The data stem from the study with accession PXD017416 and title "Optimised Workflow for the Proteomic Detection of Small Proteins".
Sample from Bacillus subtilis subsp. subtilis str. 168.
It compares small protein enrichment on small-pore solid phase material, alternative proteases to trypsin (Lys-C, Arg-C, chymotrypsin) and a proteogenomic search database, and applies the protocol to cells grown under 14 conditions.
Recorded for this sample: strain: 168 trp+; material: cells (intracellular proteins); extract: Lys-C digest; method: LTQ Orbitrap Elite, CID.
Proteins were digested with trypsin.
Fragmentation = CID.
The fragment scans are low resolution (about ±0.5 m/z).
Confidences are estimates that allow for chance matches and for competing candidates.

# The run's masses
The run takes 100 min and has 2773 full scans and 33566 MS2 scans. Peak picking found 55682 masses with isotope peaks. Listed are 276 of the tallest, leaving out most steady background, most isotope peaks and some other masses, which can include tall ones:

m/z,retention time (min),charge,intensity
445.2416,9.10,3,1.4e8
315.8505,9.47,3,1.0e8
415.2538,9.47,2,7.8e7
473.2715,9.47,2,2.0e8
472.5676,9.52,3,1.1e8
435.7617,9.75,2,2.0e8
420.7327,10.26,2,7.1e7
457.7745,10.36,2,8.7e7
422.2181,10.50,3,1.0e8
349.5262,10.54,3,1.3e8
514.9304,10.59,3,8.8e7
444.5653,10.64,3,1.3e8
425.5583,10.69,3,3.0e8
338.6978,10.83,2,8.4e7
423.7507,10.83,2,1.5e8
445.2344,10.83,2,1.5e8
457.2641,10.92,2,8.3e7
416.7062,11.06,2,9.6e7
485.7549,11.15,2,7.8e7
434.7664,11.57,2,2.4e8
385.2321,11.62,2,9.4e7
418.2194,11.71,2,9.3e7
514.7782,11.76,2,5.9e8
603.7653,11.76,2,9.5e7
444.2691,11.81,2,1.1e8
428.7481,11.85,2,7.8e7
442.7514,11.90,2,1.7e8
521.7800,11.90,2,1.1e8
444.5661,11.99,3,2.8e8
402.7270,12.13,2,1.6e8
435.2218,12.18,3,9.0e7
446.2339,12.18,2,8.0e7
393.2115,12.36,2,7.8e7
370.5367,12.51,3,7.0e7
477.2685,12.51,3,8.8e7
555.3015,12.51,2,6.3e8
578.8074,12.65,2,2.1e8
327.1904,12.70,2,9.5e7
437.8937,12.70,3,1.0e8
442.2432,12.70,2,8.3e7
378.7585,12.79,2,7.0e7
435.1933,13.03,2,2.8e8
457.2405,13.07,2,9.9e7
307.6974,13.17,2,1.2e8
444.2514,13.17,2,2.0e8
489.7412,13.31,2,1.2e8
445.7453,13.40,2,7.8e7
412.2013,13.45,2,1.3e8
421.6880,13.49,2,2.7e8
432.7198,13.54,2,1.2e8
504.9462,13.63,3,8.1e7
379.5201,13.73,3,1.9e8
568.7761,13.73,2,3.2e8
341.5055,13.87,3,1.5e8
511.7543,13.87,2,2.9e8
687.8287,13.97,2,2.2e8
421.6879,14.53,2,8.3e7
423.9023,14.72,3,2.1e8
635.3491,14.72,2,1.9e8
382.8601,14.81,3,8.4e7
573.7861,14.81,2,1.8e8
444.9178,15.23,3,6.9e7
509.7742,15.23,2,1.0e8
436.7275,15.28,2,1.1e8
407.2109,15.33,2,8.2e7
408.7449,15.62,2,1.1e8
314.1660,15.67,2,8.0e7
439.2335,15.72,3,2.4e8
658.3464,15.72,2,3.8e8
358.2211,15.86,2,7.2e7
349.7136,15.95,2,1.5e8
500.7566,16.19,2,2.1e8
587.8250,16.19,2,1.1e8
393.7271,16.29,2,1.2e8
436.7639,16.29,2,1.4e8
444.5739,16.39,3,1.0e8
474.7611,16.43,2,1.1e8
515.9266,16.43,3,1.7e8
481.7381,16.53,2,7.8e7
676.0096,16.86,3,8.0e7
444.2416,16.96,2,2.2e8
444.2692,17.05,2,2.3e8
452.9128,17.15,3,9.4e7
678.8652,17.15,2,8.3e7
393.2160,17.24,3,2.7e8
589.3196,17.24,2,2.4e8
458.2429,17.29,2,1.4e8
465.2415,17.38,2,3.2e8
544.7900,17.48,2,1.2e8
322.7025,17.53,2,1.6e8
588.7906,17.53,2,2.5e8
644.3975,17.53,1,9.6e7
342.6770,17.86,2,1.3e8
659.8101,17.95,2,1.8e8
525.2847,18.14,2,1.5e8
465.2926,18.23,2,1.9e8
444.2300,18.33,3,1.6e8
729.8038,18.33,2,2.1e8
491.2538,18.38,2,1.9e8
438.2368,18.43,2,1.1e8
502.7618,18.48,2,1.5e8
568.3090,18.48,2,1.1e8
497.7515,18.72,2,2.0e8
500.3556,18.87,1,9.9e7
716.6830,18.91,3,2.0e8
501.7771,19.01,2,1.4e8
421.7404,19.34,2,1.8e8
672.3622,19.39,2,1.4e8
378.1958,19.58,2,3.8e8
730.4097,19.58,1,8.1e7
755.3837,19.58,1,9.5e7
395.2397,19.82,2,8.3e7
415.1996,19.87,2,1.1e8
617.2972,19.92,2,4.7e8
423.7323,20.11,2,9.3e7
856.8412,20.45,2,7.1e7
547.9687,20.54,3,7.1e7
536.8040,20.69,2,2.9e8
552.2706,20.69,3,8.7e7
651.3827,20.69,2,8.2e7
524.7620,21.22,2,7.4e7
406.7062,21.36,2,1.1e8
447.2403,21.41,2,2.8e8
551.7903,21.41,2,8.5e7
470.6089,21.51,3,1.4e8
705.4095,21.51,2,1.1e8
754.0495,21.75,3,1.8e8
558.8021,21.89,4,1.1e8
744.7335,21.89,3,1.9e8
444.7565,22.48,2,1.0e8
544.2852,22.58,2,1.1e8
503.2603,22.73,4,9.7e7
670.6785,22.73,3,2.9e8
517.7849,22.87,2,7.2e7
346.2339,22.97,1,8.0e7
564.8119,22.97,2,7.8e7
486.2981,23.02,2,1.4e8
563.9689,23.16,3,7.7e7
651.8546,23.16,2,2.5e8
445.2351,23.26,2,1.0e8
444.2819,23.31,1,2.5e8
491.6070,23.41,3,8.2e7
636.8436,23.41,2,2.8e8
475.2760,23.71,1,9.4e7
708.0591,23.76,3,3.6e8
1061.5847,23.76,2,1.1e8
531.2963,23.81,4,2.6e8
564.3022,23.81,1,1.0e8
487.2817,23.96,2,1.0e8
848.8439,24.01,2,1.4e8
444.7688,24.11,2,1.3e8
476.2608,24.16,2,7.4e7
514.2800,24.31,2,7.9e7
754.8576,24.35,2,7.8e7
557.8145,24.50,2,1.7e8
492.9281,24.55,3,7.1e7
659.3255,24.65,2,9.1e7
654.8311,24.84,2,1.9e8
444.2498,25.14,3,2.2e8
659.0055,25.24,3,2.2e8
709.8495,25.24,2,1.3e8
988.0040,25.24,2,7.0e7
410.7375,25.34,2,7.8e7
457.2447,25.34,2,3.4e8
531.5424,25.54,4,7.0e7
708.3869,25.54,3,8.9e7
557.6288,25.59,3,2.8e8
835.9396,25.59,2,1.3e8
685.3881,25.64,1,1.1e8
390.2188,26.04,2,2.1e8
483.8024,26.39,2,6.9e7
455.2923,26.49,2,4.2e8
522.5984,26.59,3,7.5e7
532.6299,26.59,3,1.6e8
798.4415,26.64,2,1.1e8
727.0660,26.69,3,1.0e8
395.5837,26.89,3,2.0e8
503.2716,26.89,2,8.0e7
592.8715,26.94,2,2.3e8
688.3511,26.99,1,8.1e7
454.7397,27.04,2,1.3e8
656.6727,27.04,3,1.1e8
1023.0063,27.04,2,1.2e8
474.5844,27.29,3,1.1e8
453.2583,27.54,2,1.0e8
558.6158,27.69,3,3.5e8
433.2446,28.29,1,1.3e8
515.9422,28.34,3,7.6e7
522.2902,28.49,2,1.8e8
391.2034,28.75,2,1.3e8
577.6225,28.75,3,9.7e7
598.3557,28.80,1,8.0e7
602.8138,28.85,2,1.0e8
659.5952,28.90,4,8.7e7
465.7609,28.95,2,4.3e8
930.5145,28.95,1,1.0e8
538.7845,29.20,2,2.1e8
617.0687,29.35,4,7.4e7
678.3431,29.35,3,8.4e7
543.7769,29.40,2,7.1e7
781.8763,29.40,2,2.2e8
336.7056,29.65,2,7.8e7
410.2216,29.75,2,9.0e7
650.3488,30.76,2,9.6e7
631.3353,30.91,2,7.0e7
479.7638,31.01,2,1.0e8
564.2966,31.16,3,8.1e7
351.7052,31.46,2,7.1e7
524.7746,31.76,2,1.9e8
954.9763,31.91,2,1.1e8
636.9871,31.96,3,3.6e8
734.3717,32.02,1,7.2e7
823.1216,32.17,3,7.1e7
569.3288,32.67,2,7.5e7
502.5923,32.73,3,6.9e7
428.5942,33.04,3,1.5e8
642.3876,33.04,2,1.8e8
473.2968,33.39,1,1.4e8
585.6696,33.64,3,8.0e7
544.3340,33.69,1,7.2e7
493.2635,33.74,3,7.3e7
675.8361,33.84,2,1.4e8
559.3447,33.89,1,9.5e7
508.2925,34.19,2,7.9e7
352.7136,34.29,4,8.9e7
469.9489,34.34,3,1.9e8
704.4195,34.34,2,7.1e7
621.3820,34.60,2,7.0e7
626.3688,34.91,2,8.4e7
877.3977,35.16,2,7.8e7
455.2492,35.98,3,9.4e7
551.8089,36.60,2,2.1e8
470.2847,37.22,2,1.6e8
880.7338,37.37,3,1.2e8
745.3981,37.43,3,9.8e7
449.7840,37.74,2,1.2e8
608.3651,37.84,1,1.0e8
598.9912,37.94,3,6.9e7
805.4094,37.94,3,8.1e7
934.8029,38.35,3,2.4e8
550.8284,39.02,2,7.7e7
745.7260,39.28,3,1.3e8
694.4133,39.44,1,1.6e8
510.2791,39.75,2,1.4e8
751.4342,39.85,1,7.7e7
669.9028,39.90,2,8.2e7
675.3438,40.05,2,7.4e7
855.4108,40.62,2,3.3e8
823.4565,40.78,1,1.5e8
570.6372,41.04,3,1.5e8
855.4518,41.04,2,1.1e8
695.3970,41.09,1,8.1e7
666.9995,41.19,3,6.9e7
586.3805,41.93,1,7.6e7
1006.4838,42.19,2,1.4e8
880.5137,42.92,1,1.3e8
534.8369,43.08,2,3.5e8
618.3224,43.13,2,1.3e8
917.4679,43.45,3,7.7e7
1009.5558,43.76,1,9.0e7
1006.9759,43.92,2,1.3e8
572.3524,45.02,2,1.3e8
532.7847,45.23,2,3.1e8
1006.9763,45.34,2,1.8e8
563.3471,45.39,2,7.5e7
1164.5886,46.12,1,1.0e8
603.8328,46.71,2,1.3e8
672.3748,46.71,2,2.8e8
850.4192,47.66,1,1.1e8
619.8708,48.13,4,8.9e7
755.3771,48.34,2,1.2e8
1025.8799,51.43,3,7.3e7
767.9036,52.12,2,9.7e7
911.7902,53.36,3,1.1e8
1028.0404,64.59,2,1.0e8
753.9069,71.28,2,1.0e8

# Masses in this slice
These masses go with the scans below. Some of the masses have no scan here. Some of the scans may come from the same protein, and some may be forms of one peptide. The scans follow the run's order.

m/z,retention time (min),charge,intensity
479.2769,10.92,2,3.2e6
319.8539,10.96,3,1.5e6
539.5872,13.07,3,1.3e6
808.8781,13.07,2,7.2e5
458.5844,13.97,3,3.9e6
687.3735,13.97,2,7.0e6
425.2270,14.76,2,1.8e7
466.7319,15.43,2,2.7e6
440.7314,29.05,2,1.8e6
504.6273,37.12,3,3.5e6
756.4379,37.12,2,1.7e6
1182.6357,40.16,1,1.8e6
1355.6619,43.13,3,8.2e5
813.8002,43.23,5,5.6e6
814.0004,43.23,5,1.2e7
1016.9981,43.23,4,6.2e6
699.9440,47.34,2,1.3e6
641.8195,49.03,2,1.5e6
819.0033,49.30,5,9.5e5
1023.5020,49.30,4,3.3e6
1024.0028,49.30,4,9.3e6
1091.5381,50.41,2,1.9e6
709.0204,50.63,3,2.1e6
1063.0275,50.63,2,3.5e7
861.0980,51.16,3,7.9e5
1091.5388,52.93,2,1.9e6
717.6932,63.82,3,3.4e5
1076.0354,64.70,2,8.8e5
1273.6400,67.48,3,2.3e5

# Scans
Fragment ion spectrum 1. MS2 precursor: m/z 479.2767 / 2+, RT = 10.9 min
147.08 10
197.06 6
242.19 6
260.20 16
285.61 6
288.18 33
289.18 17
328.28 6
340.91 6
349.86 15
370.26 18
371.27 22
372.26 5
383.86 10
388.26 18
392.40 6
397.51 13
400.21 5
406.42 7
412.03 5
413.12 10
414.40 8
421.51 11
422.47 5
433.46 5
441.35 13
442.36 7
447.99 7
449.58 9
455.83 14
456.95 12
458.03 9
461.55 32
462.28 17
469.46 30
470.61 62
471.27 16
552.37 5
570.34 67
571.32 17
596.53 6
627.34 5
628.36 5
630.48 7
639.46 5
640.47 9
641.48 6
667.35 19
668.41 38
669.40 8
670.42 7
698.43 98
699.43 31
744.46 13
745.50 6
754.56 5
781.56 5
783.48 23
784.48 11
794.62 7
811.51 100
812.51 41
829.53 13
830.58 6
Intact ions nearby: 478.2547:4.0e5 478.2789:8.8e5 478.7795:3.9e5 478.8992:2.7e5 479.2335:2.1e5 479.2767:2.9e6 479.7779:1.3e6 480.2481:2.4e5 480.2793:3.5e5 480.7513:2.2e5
Peak identities: y1 +K 147.08 | y2 +L 260.20 | y3 +Q 388.26 | y5 +LE 630.48 | y6 +N 744.46 | b3 +GRN 328.28 | b4 +L 441.35 | b5 +E 570.34 | b6 +Q 698.43 | b6 2+ 349.86 | b7 +L 811.51 | y2-H2O 242.19 | y3-H2O 370.26 | y3-NH3 371.27 | b2-NH3 197.06 | b5-H2O 552.37 | a7 783.48 | p-H2O 2+ 470.61 | y3-NH3 M+1 372.26 | b5 M+1 571.32 | b6 M+1 699.43 | y6 M+1 745.50 | b7 M+1 812.51
Interpretation: GRNLEQLK
Est. probability: 98%
Protein: 5-methyltetrahydropteroyltriglutamate--homocysteine methyltransferase (metE, P80877)

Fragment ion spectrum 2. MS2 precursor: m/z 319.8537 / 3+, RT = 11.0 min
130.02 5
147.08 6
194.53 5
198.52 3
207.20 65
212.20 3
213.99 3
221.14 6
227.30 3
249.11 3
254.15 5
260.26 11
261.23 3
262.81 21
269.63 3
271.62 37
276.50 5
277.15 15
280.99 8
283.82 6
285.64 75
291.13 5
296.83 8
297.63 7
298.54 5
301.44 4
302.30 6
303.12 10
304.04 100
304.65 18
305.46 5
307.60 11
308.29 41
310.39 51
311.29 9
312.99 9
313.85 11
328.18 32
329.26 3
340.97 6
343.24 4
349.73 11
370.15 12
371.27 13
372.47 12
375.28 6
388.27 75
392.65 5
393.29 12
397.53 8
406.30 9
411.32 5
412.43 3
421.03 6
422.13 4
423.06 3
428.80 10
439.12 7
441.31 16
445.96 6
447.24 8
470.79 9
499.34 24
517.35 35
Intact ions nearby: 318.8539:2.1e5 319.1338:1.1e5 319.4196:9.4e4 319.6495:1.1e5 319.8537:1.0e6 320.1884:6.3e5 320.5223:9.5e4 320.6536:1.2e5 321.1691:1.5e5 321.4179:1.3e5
The same neutral mass as scan 1, in a different charge state and at about the same time. The peaks in common include that scan's b3, b4, b6 2+, y1, y2 and y3.
Peak identities: y1 +K 147.08 | y2 +L 260.26 | y3 +Q 388.27 | y4 +E 517.35 | b3 +GRN 328.18 | b4 +L 441.31 | b5 2+ +E 285.64 | b6 2+ +Q 349.73 | b7 2+ +L 406.30 | y3-NH3 371.27 | y4-H2O 499.34 | p-H2O 3+ 313.85
Interpretation: GRNLEQLK
Est. probability: 99%
Protein: 5-methyltetrahydropteroyltriglutamate--homocysteine methyltransferase (metE, P80877)

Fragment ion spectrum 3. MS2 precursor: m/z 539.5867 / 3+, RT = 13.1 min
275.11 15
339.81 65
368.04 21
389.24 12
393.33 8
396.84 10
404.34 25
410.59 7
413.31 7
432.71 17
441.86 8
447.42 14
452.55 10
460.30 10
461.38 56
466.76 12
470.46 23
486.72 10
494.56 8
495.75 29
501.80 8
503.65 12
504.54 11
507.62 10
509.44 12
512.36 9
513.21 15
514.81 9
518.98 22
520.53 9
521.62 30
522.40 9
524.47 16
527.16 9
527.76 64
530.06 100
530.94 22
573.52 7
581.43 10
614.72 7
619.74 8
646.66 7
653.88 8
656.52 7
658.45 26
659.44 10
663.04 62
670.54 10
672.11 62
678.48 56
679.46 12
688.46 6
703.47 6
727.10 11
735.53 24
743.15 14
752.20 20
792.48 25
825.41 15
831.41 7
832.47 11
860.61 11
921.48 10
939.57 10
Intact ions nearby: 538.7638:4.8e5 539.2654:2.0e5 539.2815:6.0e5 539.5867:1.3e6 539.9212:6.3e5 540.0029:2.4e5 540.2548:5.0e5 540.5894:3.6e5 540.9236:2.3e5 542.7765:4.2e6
Peak identities: y4 524.47 | y5 +G 581.43 | y6 +P 678.48 | y6 2+ 339.81 | y7 +G 735.53 | y8 +G 792.48 | y8 2+ 396.84 | y9 2+ +T 447.42 | y14 2+ 672.11 | y15 2+ +C[+57.0215] 752.20 | b3 +GGC[+57.0215] 275.11 | b9 825.41 | b9 2+ 413.31 | b10 2+ +G 441.86 | b11 2+ +G 470.46 | b12 2+ +P 518.98 | y14-H2O 2+ 663.04 | b9-H2O 2+ 404.34 | b11-H2O 921.48 | b11-H2O 2+ 461.38 | b14-H2O 2+ 619.74 | b15-H2O 2+ 670.54
Interpretation: GGC[+57.0215]PHGTGTGGPGYTIK
Est. probability: 99%
Protein: Peptidyl-prolyl cis-trans isomerase B (ppiB, P35137)

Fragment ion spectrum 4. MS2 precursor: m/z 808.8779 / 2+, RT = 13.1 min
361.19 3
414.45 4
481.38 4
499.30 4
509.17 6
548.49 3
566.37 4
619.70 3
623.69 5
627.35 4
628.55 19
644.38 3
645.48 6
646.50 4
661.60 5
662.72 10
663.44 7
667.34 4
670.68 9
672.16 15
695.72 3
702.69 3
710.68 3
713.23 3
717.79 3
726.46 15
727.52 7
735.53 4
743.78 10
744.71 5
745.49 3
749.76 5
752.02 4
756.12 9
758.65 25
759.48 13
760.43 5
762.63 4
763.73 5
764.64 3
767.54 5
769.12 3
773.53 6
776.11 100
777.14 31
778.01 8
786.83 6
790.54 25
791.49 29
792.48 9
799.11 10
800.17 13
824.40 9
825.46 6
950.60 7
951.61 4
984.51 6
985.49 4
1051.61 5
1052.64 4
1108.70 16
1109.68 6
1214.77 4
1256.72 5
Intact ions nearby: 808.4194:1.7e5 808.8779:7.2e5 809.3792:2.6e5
Peak identities: y3 +TIK 361.19 | y7 735.53 | y10 +GTG 950.60 | y11 +T 1051.61 | y12 +G 1108.70 | y14 2+ +PH 672.16 | b5 509.17 | b6 +G 566.37 | b7 +T 667.34 | b14 1256.72 | a5 481.38 | p-H2O 2+ 800.17 | y10 M+1 951.61 | y12 M+1 1109.68
Interpretation: GGC[+57.0215]PHGTGTGGPGYTIK
Est. probability: 99%
Protein: Peptidyl-prolyl cis-trans isomerase B (ppiB, P35137)

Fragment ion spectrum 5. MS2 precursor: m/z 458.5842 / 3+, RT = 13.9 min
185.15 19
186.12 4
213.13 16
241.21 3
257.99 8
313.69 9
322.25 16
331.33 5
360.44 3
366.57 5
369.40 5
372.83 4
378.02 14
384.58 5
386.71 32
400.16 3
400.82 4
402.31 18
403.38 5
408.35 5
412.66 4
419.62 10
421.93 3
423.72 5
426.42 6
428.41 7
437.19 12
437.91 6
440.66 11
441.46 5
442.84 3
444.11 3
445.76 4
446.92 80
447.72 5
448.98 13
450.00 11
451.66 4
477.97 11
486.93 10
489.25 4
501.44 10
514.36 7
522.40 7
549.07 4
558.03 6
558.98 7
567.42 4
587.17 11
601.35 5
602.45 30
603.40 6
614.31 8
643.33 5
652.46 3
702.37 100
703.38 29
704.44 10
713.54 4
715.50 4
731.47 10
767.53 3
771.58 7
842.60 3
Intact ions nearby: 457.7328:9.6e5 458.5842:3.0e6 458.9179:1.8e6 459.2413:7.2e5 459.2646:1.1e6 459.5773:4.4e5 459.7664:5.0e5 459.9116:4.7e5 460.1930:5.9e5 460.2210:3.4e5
Peak identities: y3 +ALK 331.33 | y4 +A 402.31 | y5 +V 501.44 | y6 +T 602.45 | y7 +E 731.47 | y10 2+ +QQE 558.98 | b4 514.36 | b5 +E 643.33 | b5 2+ 322.25 | b6 2+ +E 386.71 | b7 2+ +T 437.19 | b8 2+ +V 486.93 | b9 2+ +A 522.40 | b11 2+ +AL 614.31 | b2-NH3 241.21 | b8-H2O 2+ 477.97 | y4 M+1 403.38 | y6 M+1 603.40
Interpretation: TRQQEETVAALK
Est. probability: 99%
Protein: 5-methyltetrahydropteroyltriglutamate--homocysteine methyltransferase (metE, P80877)

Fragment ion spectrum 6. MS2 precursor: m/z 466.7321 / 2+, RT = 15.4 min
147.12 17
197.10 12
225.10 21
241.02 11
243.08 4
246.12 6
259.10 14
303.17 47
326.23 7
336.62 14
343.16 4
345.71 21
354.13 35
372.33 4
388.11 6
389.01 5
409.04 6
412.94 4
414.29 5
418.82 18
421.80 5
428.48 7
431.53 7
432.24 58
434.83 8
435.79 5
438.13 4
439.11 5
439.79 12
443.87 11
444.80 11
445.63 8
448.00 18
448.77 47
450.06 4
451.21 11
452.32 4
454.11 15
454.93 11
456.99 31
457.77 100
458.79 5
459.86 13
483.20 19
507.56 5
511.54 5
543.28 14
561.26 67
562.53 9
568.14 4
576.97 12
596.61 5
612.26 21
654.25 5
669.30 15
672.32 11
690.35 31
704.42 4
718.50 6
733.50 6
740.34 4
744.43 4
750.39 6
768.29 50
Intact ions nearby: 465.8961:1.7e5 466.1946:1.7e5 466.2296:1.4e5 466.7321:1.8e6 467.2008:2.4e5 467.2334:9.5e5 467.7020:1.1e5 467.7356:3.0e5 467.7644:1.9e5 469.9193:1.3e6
Peak identities: y1 +K 147.12 | y2 +V 246.12 | y3 +G 303.17 | y4 +E 432.24 | y5 +E 561.26 | y6 +E 690.35 | y6 2+ 345.71 | b2 +EL 243.08 | y4-H2O 414.29 | y5-H2O 543.28 | y6-H2O 672.32 | b2-H2O 225.10 | b3-H2O 354.13 | b4-H2O 483.20 | b5-H2O 612.26 | b6-H2O 669.30 | b7-H2O 768.29 | p-H2O 2+ 457.77
Interpretation: ELEEEGVK
Est. probability: 99%
Protein: 5-methyltetrahydropteroyltriglutamate--homocysteine methyltransferase (metE, P80877)

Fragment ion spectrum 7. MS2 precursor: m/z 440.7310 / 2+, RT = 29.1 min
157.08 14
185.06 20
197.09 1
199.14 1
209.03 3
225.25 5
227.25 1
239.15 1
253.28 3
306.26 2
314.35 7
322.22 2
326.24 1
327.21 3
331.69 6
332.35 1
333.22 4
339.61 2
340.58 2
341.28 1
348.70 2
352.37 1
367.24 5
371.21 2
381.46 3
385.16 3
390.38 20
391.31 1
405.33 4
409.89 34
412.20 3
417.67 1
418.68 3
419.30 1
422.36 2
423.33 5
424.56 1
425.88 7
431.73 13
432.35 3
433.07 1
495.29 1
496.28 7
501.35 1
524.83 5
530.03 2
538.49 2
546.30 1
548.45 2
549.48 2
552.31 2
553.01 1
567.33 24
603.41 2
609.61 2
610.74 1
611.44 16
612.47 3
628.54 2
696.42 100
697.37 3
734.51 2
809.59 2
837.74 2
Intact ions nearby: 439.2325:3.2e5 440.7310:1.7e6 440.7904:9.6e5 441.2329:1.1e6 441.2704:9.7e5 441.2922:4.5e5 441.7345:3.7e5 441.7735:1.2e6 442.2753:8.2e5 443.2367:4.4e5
Peak identities: y2 +WK 333.22 | y3 +Y 496.28 | y4 +A 567.33 | y5 +E 696.42 | y6 2+ +L 405.33 | b2 +AL 185.06 | b3 +E 314.35 | b4 +A 385.16 | b4-H2O 367.24 | a2 157.08 | p-H2O 2+ 431.73 | y5 M+1 697.37
Interpretation: ALEAYWK
Est. probability: 99%
Protein: 5-methyltetrahydropteroyltriglutamate--homocysteine methyltransferase (metE, P80877)

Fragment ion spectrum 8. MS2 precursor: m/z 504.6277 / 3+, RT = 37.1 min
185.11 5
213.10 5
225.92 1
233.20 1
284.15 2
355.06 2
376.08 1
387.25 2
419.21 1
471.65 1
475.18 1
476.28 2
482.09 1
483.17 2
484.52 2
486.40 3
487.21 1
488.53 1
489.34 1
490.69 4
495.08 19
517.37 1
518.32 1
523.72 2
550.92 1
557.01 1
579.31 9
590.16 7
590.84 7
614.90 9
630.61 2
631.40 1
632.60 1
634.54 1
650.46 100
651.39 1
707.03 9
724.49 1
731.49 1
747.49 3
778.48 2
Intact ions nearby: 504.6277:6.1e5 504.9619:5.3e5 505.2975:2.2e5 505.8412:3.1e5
Peak identities: y6 2+ 387.25 | y10 2+ 579.31 | y11 2+ +A 614.90 | y12 2+ +A 650.46 | y13 2+ +L 707.03 | b2 +VL 213.10 | b12 2+ 590.84 | a2 185.11
Interpretation: VLAAGVIDGRNIWK
Est. probability: 99%
Protein: 5-methyltetrahydropteroyltriglutamate--homocysteine methyltransferase (metE, P80877)

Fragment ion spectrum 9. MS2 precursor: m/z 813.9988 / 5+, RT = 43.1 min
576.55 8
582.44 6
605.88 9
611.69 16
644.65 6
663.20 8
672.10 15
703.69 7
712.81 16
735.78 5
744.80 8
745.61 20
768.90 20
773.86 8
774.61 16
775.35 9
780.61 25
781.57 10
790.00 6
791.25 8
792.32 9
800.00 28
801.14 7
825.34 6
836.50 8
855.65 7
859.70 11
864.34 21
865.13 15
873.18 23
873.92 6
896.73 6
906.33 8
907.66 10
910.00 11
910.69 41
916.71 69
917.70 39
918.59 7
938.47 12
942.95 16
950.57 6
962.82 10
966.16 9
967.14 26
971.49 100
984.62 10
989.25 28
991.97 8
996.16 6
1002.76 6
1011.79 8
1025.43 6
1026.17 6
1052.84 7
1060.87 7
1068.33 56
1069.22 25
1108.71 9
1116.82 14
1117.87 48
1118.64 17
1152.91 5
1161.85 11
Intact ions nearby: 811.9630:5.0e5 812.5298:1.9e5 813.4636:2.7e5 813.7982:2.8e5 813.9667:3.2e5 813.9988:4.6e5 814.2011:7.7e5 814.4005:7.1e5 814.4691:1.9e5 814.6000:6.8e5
Peak identities: y8 792.32 | y10 +GT 950.57 | y16 2+ 780.61 | y19 2+ +SQG 916.71 | y23 2+ 1116.82 | b20 2+ 1117.87 | b20 3+ 745.61 | y8-NH3 775.35 | y20 2+ or b17 2+ 966.16 | b19 2+ or y22 2+ 1068.33 | y12 or b20-H2O 2+ 1108.71
Interpretation: LANEGFYDGLTFHRVIPGFVSQGGC[+57.0215]PHGTGTGGPGYTIK at M+1
Est. probability: 20%
Runners-up: LANEGFYDGLTFHRVIPGFVSQ[+0.9840]GGC[+57.0215]PHGTGTGGPGYTIK (confidence 10%); another sequence or form (confidence 70%)
Protein: Peptidyl-prolyl cis-trans isomerase B (ppiB, P35137), if the peptide is right

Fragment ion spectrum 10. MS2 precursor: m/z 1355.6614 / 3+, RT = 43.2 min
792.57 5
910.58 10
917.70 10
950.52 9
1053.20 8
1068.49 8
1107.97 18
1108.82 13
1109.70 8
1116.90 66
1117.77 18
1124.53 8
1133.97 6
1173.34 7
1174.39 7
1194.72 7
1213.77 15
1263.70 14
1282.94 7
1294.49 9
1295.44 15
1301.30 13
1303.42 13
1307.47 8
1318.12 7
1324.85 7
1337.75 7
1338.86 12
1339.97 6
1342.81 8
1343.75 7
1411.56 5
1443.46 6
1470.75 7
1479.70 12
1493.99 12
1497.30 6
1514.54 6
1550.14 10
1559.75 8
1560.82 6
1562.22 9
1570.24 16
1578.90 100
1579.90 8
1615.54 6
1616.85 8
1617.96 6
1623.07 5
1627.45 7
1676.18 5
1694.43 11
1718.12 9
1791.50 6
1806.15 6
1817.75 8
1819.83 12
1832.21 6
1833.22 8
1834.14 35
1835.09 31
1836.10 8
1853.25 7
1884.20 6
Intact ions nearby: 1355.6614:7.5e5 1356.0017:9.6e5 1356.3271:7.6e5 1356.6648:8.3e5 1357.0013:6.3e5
Peak identities: y8 792.57 | y14 1342.81 | y16 +GC[+57.0215] 1559.75 | y17 +G 1616.85 | y23 2+ 1116.90 | y24 2+ +I 1173.34 | y30 2+ 1550.14 | y35 2+ 1819.83 | y36 2+ +E 1884.20 | y37 3+ +N 1294.49 | b8 910.58 | b16 1834.14 | b16 2+ 917.70 | b27 2+ 1479.70 | b33 2+ 1694.43 | b36 2+ +PGY 1853.25 | y14-H2O 1324.85 | y10 or b9-NH3 950.52 | b19 2+ or y22 2+ 1068.49 | y14 M+1 1343.75 | y16 M+1 1560.82 | y17 M+1 1617.96 | b16 M+1 1835.09
Interpretation: LANEGFYDGLTFHRVIPGFVSQGGC[+57.0215]PHGTGTGGPGYTIK
Est. probability: 90%
Protein: Peptidyl-prolyl cis-trans isomerase B (ppiB, P35137)

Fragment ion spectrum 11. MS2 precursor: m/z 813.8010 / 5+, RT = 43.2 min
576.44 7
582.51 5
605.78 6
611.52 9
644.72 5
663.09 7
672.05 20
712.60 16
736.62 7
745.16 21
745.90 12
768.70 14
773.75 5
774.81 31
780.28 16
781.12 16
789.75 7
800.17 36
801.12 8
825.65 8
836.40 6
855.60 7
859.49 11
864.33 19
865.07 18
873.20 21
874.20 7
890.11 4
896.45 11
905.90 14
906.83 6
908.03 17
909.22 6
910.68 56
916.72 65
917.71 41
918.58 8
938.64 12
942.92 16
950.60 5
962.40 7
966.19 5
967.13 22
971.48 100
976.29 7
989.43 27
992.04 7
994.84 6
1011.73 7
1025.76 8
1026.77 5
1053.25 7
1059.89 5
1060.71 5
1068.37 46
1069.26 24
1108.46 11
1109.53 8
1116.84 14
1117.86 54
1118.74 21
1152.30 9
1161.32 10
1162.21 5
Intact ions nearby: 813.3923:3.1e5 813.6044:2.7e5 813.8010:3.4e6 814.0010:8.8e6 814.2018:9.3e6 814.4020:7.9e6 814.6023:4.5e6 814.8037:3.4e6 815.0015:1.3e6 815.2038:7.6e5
Compared with scan 4, the neutral mass is about 2448.23 Da heavier. Recurring here: that scan's y10, y12 and y14 2+.
Peak identities: y10 950.60 | y12 +GT 1108.46 | y14 2+ +PH 672.05 | y18 2+ 873.20 | y19 2+ +S 916.72 | y19 3+ 611.52 | y23 2+ 1116.84 | b20 2+ 1117.86 | b21 2+ +S 1161.32 | b21 3+ 774.81 | b21-H2O 2+ 1152.30 | y22 3+ or b19 3+ 712.60 | b19 2+ or y22 2+ 1068.37 | y12 M+1 1109.53
Interpretation: LANEGFYDGLTFHRVIPGFVSQGGC[+57.0215]PHGTGTGGPGYTIK
Est. probability: 90%
Protein: Peptidyl-prolyl cis-trans isomerase B (ppiB, P35137)

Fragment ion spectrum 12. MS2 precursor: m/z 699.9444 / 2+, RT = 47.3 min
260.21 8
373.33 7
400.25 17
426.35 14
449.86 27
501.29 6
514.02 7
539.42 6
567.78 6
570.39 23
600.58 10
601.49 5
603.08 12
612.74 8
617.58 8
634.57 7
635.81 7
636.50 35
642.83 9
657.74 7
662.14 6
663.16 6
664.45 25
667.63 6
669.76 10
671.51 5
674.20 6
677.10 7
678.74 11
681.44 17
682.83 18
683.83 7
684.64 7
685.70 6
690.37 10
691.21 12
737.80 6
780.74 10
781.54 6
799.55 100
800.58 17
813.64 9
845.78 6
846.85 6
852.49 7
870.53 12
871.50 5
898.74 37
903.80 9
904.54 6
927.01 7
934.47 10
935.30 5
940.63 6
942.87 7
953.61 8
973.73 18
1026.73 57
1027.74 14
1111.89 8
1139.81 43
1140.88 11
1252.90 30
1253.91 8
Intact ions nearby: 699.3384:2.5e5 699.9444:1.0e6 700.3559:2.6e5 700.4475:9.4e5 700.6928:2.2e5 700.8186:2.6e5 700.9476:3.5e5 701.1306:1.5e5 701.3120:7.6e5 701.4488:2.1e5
Peak identities: y2 +LK 260.21 | y3 +L 373.33 | y5 +VQ 600.58 | y8 +PLY 973.73 | b3 +[+57.0215]-RLV 426.35 | b5 +PL 636.50 | b6 +Y 799.55 | b7 +V 898.74 | b7 2+ 449.86 | b8 +Q 1026.73 | b9 +L 1139.81 | b10 +L 1252.90 | p-H2O 2+ 691.21 | b6 M+1 800.58 | b8 M+1 1027.74 | b9 M+1 1140.88 | b10 M+1 1253.91
Interpretation: [+57.0215]-RLVPLYVQLLK
Est. probability: 60%
Runners-up: another sequence or form (confidence 40%)
Protein: 5-methyltetrahydropteroyltriglutamate--homocysteine methyltransferase (metE, P80877), if the peptide is right

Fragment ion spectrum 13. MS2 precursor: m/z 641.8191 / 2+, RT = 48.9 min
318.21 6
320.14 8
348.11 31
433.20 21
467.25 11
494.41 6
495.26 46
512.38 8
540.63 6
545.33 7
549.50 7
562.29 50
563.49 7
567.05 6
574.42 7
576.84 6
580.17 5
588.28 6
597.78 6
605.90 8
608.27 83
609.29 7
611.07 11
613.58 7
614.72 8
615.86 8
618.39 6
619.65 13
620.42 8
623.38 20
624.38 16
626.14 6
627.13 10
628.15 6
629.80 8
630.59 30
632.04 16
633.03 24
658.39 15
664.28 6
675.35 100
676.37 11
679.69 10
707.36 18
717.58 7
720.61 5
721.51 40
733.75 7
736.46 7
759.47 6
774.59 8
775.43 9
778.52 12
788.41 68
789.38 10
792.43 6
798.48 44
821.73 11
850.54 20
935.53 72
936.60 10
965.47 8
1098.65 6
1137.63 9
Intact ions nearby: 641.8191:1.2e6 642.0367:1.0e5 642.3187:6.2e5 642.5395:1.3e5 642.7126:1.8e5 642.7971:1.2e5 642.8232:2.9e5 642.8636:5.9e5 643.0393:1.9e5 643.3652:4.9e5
Peak identities: y3 +GNK 318.21 | y4 +D 433.20 | y5 +E 562.29 | y6 +L 675.35 | y7 +L 788.41 | y8 +F 935.53 | y9 +Y 1098.65 | b3 +[+26.0157]-TGY 348.11 | b4 +F 495.26 | b5 +L 608.27 | b6 +L 721.51 | b7 +E 850.54 | b8 +D 965.47 | y5-NH3 545.33 | y6-NH3 658.39 | y10-H2O 1137.63 | a3 320.14 | a4 467.25 | p-H2O 2+ 633.03 | y5 M+1 563.49 | b5 M+1 609.29 | y6 M+1 676.37 | y7 M+1 789.38 | y8 M+1 936.60
Interpretation: [+26.0157]-TGYFLLEDGNK
Est. probability: 90%
Protein: Peptidyl-prolyl cis-trans isomerase B (ppiB, P35137)

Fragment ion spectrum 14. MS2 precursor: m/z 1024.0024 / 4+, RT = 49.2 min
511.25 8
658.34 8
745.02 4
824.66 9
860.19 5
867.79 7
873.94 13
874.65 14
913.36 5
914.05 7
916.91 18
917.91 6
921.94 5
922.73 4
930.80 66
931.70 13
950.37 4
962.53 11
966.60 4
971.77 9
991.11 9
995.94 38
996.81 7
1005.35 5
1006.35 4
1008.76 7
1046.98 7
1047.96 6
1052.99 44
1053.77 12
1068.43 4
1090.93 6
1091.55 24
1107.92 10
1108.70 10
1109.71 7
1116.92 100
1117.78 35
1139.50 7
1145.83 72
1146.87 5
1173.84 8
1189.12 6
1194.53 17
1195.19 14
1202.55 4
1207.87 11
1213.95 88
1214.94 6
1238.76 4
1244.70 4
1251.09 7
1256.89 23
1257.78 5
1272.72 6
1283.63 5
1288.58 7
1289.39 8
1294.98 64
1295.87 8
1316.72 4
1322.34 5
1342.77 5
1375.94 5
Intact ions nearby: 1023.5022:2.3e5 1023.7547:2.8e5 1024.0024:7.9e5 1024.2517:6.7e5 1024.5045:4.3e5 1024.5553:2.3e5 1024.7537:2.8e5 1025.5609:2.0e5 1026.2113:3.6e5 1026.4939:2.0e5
Peak identities: y14 1342.77 | y19 2+ 916.91 | y23 2+ 1116.92 | y28 3+ 962.53 | y31 3+ +GLT 1052.99 | y34 3+ +FYD 1194.53 | y29 3+ or b27 3+ 995.94 | y12-NH3 or b10-NH3 1091.55 | y23-H2O 2+ or y23-NH3 2+ 1107.92
Interpretation: [+27.9949]-LANEGFYDGLTFHRVIPGFVSQGGC[+57.0215]PHGTGTGGPGYTIK
Est. probability: 25%
Runners-up: LANEGFYDGLT[+27.9949]FHRVIPGFVSQGGC[+57.0215]PHGTGTGGPGYTIK (confidence 10%); another sequence or form (confidence 65%)
These differ only in where the modification sits.
Protein: Peptidyl-prolyl cis-trans isomerase B (ppiB, P35137), if the peptide is right

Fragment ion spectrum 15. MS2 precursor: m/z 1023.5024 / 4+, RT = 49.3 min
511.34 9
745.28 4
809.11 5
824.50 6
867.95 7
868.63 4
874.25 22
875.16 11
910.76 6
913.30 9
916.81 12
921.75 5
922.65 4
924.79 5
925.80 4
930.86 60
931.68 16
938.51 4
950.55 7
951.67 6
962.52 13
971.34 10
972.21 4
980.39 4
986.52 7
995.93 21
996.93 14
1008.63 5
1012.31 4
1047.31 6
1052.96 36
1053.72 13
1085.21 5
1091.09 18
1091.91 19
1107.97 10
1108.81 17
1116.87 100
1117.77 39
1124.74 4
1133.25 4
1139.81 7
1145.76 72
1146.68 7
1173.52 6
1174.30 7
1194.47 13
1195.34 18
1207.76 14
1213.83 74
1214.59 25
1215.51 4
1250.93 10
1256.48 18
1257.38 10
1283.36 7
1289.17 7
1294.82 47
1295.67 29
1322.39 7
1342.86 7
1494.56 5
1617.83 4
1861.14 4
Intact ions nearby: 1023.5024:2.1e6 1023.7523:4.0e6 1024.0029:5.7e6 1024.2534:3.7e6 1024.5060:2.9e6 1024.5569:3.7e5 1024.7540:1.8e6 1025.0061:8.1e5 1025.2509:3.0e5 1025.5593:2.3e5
Peak identities: y10 950.55 | y12 +GT 1108.81 | y14 +PH 1342.86 | y17 2+ +GGC[+57.0215] 809.11 | y19 2+ +SQ 916.81 | y23 2+ 1116.87 | y27 3+ 913.30 | y28 3+ +F 962.52 | y29 3+ +T 995.93 | y31 3+ +GL 1052.96 | y32 3+ +D 1091.09 | y34 3+ +FY 1194.47 | y36 3+ +EG 1256.48 | b5 511.34 | b14 2+ 824.50 | b15 2+ +V 874.25 | b16 2+ +I 930.86 | b21 2+ 1174.30 | y23-NH3 2+ or y23-H2O 2+ 1107.97
Interpretation: [+26.0157]-LANEGFYDGLTFHRVIPGFVSQGGC[+57.0215]PHGTGTGGPGYTIK
Est. probability: 30%
Runners-up: another sequence or form (confidence 70%)
Protein: Peptidyl-prolyl cis-trans isomerase B (ppiB, P35137), if the peptide is right

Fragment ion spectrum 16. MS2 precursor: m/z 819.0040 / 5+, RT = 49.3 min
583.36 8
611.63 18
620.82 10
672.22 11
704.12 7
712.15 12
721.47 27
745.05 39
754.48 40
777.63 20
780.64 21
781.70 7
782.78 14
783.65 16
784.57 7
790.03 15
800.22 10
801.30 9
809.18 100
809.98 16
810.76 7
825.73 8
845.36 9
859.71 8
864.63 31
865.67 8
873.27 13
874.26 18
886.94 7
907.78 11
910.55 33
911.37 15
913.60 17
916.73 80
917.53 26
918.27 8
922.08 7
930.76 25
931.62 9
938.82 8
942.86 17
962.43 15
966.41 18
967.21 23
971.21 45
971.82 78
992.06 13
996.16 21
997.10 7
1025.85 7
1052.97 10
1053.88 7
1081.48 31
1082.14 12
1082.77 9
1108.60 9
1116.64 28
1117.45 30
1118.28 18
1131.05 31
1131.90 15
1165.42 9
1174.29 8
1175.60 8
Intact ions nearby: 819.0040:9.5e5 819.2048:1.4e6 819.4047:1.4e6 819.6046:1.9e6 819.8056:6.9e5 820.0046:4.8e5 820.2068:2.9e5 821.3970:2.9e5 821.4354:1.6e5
Peak identities: no ion series assigned
Interpretation: no confident match

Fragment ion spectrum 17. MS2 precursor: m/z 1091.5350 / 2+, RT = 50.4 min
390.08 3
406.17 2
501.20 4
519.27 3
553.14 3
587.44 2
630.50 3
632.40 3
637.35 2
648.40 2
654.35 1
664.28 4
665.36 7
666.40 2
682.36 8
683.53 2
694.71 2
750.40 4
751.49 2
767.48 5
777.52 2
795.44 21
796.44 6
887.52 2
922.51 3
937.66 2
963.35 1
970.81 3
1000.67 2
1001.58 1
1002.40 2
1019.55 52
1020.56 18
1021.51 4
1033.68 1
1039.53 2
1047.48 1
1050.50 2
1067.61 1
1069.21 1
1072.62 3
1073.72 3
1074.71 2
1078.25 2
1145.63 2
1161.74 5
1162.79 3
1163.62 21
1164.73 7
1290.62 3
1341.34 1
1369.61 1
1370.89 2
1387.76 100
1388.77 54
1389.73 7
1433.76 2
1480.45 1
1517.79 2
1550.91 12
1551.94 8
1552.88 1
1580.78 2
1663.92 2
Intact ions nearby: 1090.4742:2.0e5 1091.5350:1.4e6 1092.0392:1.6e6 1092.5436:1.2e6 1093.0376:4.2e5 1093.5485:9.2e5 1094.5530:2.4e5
Peak identities: y5 665.36 | y8 +GTV 922.51 | y9 +P 1019.55 | y11 +AA 1161.74 | y12 +E 1290.62 | y13 +P 1387.76 | y14 +Y 1550.91 | y15 +L 1663.92 | b4 519.27 | b5 +L 632.40 | b6 +Y 795.44 | b8 +PE 1021.51 | b10 +AA 1163.62 | b14 1517.79 | y5-NH3 648.40 | y10-H2O 1072.62 | b4-H2O 501.20 | b6-H2O 777.52 | b10-H2O 1145.63 | a6 767.48 | y5 M+1 666.40 | b6 M+1 796.44 | y9 M+1 1020.56 | y11 M+1 1162.79 | b10 M+1 1164.73 | y13 M+1 1388.77 | y14 M+1 1551.94
Interpretation: IEFELYPEAAPGTVANFE[+57.0215]K
Est. probability: 70%
Runners-up: another sequence or form (confidence 30%)
Protein: Peptidyl-prolyl cis-trans isomerase B (ppiB, P35137), if the peptide is right

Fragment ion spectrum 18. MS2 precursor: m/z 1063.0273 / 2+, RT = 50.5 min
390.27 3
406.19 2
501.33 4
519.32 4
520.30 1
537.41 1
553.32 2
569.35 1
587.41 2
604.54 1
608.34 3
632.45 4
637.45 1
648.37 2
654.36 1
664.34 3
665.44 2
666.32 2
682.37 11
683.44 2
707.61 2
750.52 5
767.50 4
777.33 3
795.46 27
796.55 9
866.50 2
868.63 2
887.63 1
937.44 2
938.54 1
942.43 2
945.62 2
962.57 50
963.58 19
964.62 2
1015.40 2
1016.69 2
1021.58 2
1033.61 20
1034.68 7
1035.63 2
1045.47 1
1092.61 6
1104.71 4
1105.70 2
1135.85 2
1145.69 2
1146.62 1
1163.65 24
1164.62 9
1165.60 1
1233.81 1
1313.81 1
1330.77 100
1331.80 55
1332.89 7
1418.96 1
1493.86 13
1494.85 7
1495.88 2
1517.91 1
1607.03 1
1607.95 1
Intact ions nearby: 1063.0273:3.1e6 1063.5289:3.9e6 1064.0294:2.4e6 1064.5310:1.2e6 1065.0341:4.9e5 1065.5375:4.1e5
Peak identities: y5 608.34 | y9 962.57 | y10 +A 1033.61 | y11 +A 1104.71 | y13 +PE 1330.77 | y14 +Y 1493.86 | b3 +IEF 390.27 | b5 +EL 632.45 | b6 +Y 795.46 | b8 +PE 1021.58 | b9 +A 1092.61 | b10 +A 1163.65 | y3-NH3 406.19 | b4-H2O 501.33 | b6-H2O 777.33 | b10-H2O 1145.69 | a6 767.50 | b6 M+1 796.55 | y9 M+1 963.58 | y10 M+1 1034.68 | y11 M+1 1105.70 | b10-H2O M+1 1146.62 | b10 M+1 1164.62 | y13 M+1 1331.80 | y14 M+1 1494.85
Interpretation: IEFELYPEAAPGTVANFEK
Est. probability: 99%
Protein: Peptidyl-prolyl cis-trans isomerase B (ppiB, P35137)

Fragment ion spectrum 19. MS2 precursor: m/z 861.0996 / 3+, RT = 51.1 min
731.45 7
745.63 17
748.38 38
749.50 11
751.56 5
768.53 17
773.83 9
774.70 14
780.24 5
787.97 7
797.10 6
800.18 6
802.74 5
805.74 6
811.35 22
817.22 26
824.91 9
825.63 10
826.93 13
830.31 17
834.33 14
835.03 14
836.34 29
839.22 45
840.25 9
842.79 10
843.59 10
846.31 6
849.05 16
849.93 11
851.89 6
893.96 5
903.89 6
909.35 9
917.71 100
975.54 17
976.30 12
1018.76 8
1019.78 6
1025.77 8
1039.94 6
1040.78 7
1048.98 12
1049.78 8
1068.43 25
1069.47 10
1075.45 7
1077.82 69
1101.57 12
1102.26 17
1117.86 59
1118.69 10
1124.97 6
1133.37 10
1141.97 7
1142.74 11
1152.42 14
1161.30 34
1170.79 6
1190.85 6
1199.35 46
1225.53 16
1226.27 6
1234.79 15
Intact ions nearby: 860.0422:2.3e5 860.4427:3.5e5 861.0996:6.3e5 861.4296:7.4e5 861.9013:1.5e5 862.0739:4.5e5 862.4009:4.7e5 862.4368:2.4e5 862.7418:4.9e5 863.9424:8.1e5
Relative to scan 10, this peptide measures about 1483.69 Da lighter. The peaks in common include that scan's b16 2+. Moved by the same mass, divided by the ion's charge: that scan's y35 2+ to 1077.82 (y20 2+ here), y36 2+ to 1141.97 (y21 2+ here).
Peak identities: y8 748.38 | y14 2+ 751.56 | y17 2+ +DGL 893.96 | y18 2+ +Y 975.54 | y19 2+ +F 1048.98 | y20 2+ +G 1077.82 | y21 2+ +E 1141.97 | y22 2+ +N 1199.35 | y23 2+ +A 1234.79 | b16 2+ 917.71 | b20 2+ 1117.86 | b21 2+ +S 1161.30 | y16 2+ or b23 3+ 836.34 | y8 M+1 749.50
Interpretation: LANEGFYDGLTFHRVIPGFVSQGG
Est. probability: 99%
Protein: Peptidyl-prolyl cis-trans isomerase B (ppiB, P35137)

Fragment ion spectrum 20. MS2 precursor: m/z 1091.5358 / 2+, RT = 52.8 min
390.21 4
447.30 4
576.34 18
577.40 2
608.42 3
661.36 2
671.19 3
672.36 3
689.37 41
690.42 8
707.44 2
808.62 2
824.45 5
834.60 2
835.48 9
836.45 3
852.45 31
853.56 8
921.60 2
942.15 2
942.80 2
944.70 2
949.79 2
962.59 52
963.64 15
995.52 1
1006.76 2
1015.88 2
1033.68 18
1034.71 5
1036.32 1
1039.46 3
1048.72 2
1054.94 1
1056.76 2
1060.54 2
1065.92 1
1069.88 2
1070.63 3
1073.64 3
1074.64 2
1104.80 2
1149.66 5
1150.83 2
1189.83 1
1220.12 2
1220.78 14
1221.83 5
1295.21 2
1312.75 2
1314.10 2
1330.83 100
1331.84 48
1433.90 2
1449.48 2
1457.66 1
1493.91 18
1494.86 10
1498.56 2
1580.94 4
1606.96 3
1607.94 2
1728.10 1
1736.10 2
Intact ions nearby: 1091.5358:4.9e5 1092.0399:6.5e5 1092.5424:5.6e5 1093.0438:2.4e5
Relative to scan 18, the neutral mass is about 57.02 Da heavier. Shared peaks include that scan's y5, y9, y10, y11, y13 and y14. Moved by the same mass: scan 18's b3 to 447.30, b5 to 689.37, b6 to 852.45, b9 to 1149.66, b10 to 1220.78.
Peak identities: y5 608.42 | y6 +V 707.44 | y7 +T 808.62 | y9 +PG 962.59 | y10 +A 1033.68 | y11 +A 1104.80 | y13 +PE 1330.83 | y14 +Y 1493.91 | y15 +L 1606.96 | y17 2+ +FE 942.15 | b3 +[+57.0215]-IEF 447.30 | b4 +E 576.34 | b5 +L 689.37 | b6 +Y 852.45 | b9 +PEA 1149.66 | b10 +A 1220.78 | y13-H2O 1312.75 | b6-H2O 834.60 | b6-NH3 835.48 | a5 661.36 | a6 824.45 | b4 M+1 577.40 | b6-NH3 M+1 836.45 | b6 M+1 853.56 | y9 M+1 963.64 | y10 M+1 1034.71 | b9 M+1 1150.83 | b10 M+1 1221.83 | y13 M+1 1331.84 | y14 M+1 1494.86 | y15 M+1 1607.94
Interpretation: [+57.0215]-IEFELYPEAAPGTVANFEK
Est. probability: 55%
Runners-up: IE[+57.0215]FELYPEAAPGTVANFEK (confidence 15%); another sequence or form (confidence 30%)
These differ only in where the modification sits.
Protein: Peptidyl-prolyl cis-trans isomerase B (ppiB, P35137), if the peptide is right

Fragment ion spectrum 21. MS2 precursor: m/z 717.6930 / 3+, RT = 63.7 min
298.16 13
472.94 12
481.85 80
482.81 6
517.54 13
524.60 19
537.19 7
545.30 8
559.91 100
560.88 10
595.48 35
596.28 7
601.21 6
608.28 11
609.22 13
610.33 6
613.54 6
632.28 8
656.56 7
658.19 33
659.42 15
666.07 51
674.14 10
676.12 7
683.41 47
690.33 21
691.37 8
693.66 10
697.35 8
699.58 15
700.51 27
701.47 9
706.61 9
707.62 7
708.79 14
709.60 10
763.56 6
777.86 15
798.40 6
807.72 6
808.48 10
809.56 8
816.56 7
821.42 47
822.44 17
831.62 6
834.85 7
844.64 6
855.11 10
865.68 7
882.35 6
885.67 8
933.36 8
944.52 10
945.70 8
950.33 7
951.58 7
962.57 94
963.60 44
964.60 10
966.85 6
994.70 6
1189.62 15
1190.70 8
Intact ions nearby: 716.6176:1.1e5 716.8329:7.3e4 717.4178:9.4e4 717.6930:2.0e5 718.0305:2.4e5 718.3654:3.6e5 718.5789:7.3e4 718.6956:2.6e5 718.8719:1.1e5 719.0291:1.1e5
Compared with scan 18, this peptide measures about 26.02 Da heavier. Shared peaks include that scan's y5 and y9. Shifted by that mass: that scan's b6 to 821.42, b10 to 1189.62.
Peak identities: y4 537.19 | y5 +A 608.28 | y7 +TV 808.48 | y9 +PG 962.57 | y9 2+ 481.85 | y10 2+ +A 517.54 | y13 2+ +PEA 666.07 | b4 545.30 | b6 +LY 821.42 | b9 2+ +PEA 559.91 | b10 +A 1189.62 | b10 2+ 595.48 | y6-NH3 690.33 | y9-H2O 944.52 | y9-H2O 2+ 472.94 | b14-H2O 2+ 763.56 | y6-NH3 M+1 691.37 | b6 M+1 822.44 | y9 M+1 963.60 | b10 M+1 1190.70
Interpretation: [+26.0157]-IEFELYPEAAPGTVANFEK
Est. probability: 85%
Runners-up: another sequence or form (confidence 15%)
Protein: Peptidyl-prolyl cis-trans isomerase B (ppiB, P35137)

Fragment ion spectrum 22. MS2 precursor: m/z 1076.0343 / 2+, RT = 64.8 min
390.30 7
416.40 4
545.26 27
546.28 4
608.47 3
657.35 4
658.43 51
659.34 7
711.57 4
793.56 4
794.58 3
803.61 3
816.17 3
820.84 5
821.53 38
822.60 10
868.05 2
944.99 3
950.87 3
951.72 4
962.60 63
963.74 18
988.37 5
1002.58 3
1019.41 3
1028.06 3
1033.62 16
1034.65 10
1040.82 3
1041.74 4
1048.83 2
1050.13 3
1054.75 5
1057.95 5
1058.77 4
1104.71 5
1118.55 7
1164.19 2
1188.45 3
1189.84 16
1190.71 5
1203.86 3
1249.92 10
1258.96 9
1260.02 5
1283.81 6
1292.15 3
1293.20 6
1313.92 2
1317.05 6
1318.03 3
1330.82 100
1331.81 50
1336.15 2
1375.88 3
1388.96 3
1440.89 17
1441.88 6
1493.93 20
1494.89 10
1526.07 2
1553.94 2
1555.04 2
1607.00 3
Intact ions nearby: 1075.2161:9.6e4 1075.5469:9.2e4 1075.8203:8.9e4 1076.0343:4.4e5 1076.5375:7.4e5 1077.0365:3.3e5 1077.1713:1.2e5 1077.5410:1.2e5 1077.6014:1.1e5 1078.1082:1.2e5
Peak identities: y5 608.47 | y9 962.60 | y10 +A 1033.62 | y11 +A 1104.71 | y13 +PE 1330.82 | y14 +Y 1493.93 | y15 +L 1607.00 | b3 +[+26.0157]-IEF 416.40 | b4 +E 545.26 | b5 +L 658.43 | b6 +Y 821.53 | b9 +PEA 1118.55 | b10 +A 1189.84 | b6-H2O 803.61 | a6 793.56 | b4 M+1 546.28 | b5 M+1 659.34 | b6 M+1 822.60 | y9 M+1 963.74 | y10 M+1 1034.65 | b10 M+1 1190.71 | y13 M+1 1331.81 | y14 M+1 1494.89
Interpretation: [+26.0157]-IEFELYPEAAPGTVANFEK
Est. probability: 40%
Runners-up: another sequence or form (confidence 60%)
Protein: Peptidyl-prolyl cis-trans isomerase B (ppiB, P35137), if the peptide is right

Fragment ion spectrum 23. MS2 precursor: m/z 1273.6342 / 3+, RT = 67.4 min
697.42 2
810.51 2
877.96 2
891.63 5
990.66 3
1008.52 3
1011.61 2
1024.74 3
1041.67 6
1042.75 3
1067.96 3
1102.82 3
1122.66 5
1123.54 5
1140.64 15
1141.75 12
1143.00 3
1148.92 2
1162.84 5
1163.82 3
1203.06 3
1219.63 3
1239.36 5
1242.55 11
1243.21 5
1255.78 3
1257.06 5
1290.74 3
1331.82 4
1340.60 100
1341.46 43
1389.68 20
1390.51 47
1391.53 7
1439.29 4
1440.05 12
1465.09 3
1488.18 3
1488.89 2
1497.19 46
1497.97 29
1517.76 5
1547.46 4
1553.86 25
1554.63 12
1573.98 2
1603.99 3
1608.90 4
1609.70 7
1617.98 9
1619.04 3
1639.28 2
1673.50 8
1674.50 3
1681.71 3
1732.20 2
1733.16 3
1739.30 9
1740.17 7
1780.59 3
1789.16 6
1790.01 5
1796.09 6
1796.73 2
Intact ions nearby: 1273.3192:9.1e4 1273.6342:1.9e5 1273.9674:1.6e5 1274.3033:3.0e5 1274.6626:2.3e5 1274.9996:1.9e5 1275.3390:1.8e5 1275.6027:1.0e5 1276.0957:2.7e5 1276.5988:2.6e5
Peak identities: y7 891.63 | y8 +V 990.66 | y10 +TA 1162.84 | y21 2+ 1242.55 | y23 2+ +PV 1340.60 | y24 2+ +V 1389.68 | y25 2+ +V 1439.29 | y26 2+ +D 1497.19 | y30 2+ 1739.30 | b9 1041.67 | b10 +V 1140.64 | b6-NH3 697.42 | b7-NH3 810.51 | b10-H2O 1122.66 | b11-H2O 1219.63 | b9 M+1 1042.75 | b10 M+1 1141.75 | y10 M+1 1163.82
Interpretation: TQIDQQIDVVPVSDFTQYDHVLDTAVSFNWIPK
Est. probability: 90%
Protein: 5-methyltetrahydropteroyltriglutamate--homocysteine methyltransferase (metE, P80877)

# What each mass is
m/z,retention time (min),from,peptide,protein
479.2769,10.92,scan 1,GRNLEQLK,metE
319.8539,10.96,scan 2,GRNLEQLK,metE
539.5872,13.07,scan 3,GGC[+57.0215]PHGTGTGGPGYTIK,ppiB
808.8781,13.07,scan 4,GGC[+57.0215]PHGTGTGGPGYTIK,ppiB
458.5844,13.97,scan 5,TRQQEETVAALK,metE
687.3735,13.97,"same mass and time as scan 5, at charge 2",TRQQEETVAALK,metE
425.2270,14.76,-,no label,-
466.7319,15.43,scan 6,ELEEEGVK,metE
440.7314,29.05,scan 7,ALEAYWK,metE
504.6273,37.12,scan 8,VLAAGVIDGRNIWK,metE
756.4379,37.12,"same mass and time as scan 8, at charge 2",VLAAGVIDGRNIWK,metE
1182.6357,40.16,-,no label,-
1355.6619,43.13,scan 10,LANEGFYDGLTFHRVIPGFVSQGGC[+57.0215]PHGTGTGGPGYTIK,ppiB
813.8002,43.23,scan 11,LANEGFYDGLTFHRVIPGFVSQGGC[+57.0215]PHGTGTGGPGYTIK,ppiB
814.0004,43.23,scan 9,LANEGFYDGLTFHRVIPGFVSQGGC[+57.0215]PHGTGTGGPGYTIK at M+1 (only a guess),"ppiB, if the peptide is right"
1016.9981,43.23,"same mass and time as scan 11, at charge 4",LANEGFYDGLTFHRVIPGFVSQGGC[+57.0215]PHGTGTGGPGYTIK,ppiB
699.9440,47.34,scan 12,[+57.0215]-RLVPLYVQLLK (uncertain),"metE, if the peptide is right"
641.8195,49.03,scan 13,[+26.0157]-TGYFLLEDGNK,ppiB
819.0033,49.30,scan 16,no label,-
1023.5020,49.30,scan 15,[+26.0157]-LANEGFYDGLTFHRVIPGFVSQGGC[+57.0215]PHGTGTGGPGYTIK (only a guess),"ppiB, if the peptide is right"
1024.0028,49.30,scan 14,[+27.9949]-LANEGFYDGLTFHRVIPGFVSQGGC[+57.0215]PHGTGTGGPGYTIK (only a guess),"ppiB, if the peptide is right"
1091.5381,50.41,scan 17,IEFELYPEAAPGTVANFE[+57.0215]K (uncertain),"ppiB, if the peptide is right"
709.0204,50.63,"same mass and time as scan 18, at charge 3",IEFELYPEAAPGTVANFEK,ppiB
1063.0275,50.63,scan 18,IEFELYPEAAPGTVANFEK,ppiB
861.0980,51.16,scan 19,LANEGFYDGLTFHRVIPGFVSQGG,ppiB
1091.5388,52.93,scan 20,[+57.0215]-IEFELYPEAAPGTVANFEK (uncertain),"ppiB, if the peptide is right"
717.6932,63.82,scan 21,[+26.0157]-IEFELYPEAAPGTVANFEK,ppiB
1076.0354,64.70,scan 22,[+26.0157]-IEFELYPEAAPGTVANFEK (only a guess),"ppiB, if the peptide is right"
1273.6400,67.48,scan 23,TQIDQQIDVVPVSDFTQYDHVLDTAVSFNWIPK,metE

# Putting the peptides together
- Scans 1, 2, 5, 6, 7, 8 and 23: 6 peptides of 5-methyltetrahydropteroyltriglutamate--homocysteine methyltransferase (metE, P80877). These scans cover residues 23-29, 51-83, 192-199, 267-274, 283-296 and 734-745 of its 762 residues. Scan 12 may belong here too.
- Scans 3, 4, 10, 11, 13, 18, 19 and 21: 5 peptides of Peptidyl-prolyl cis-trans isomerase B (ppiB, P35137). These scans cover residues 3-71 of its 143 residues. Scans 9, 14, 15, 17, 20 and 22 may belong here too.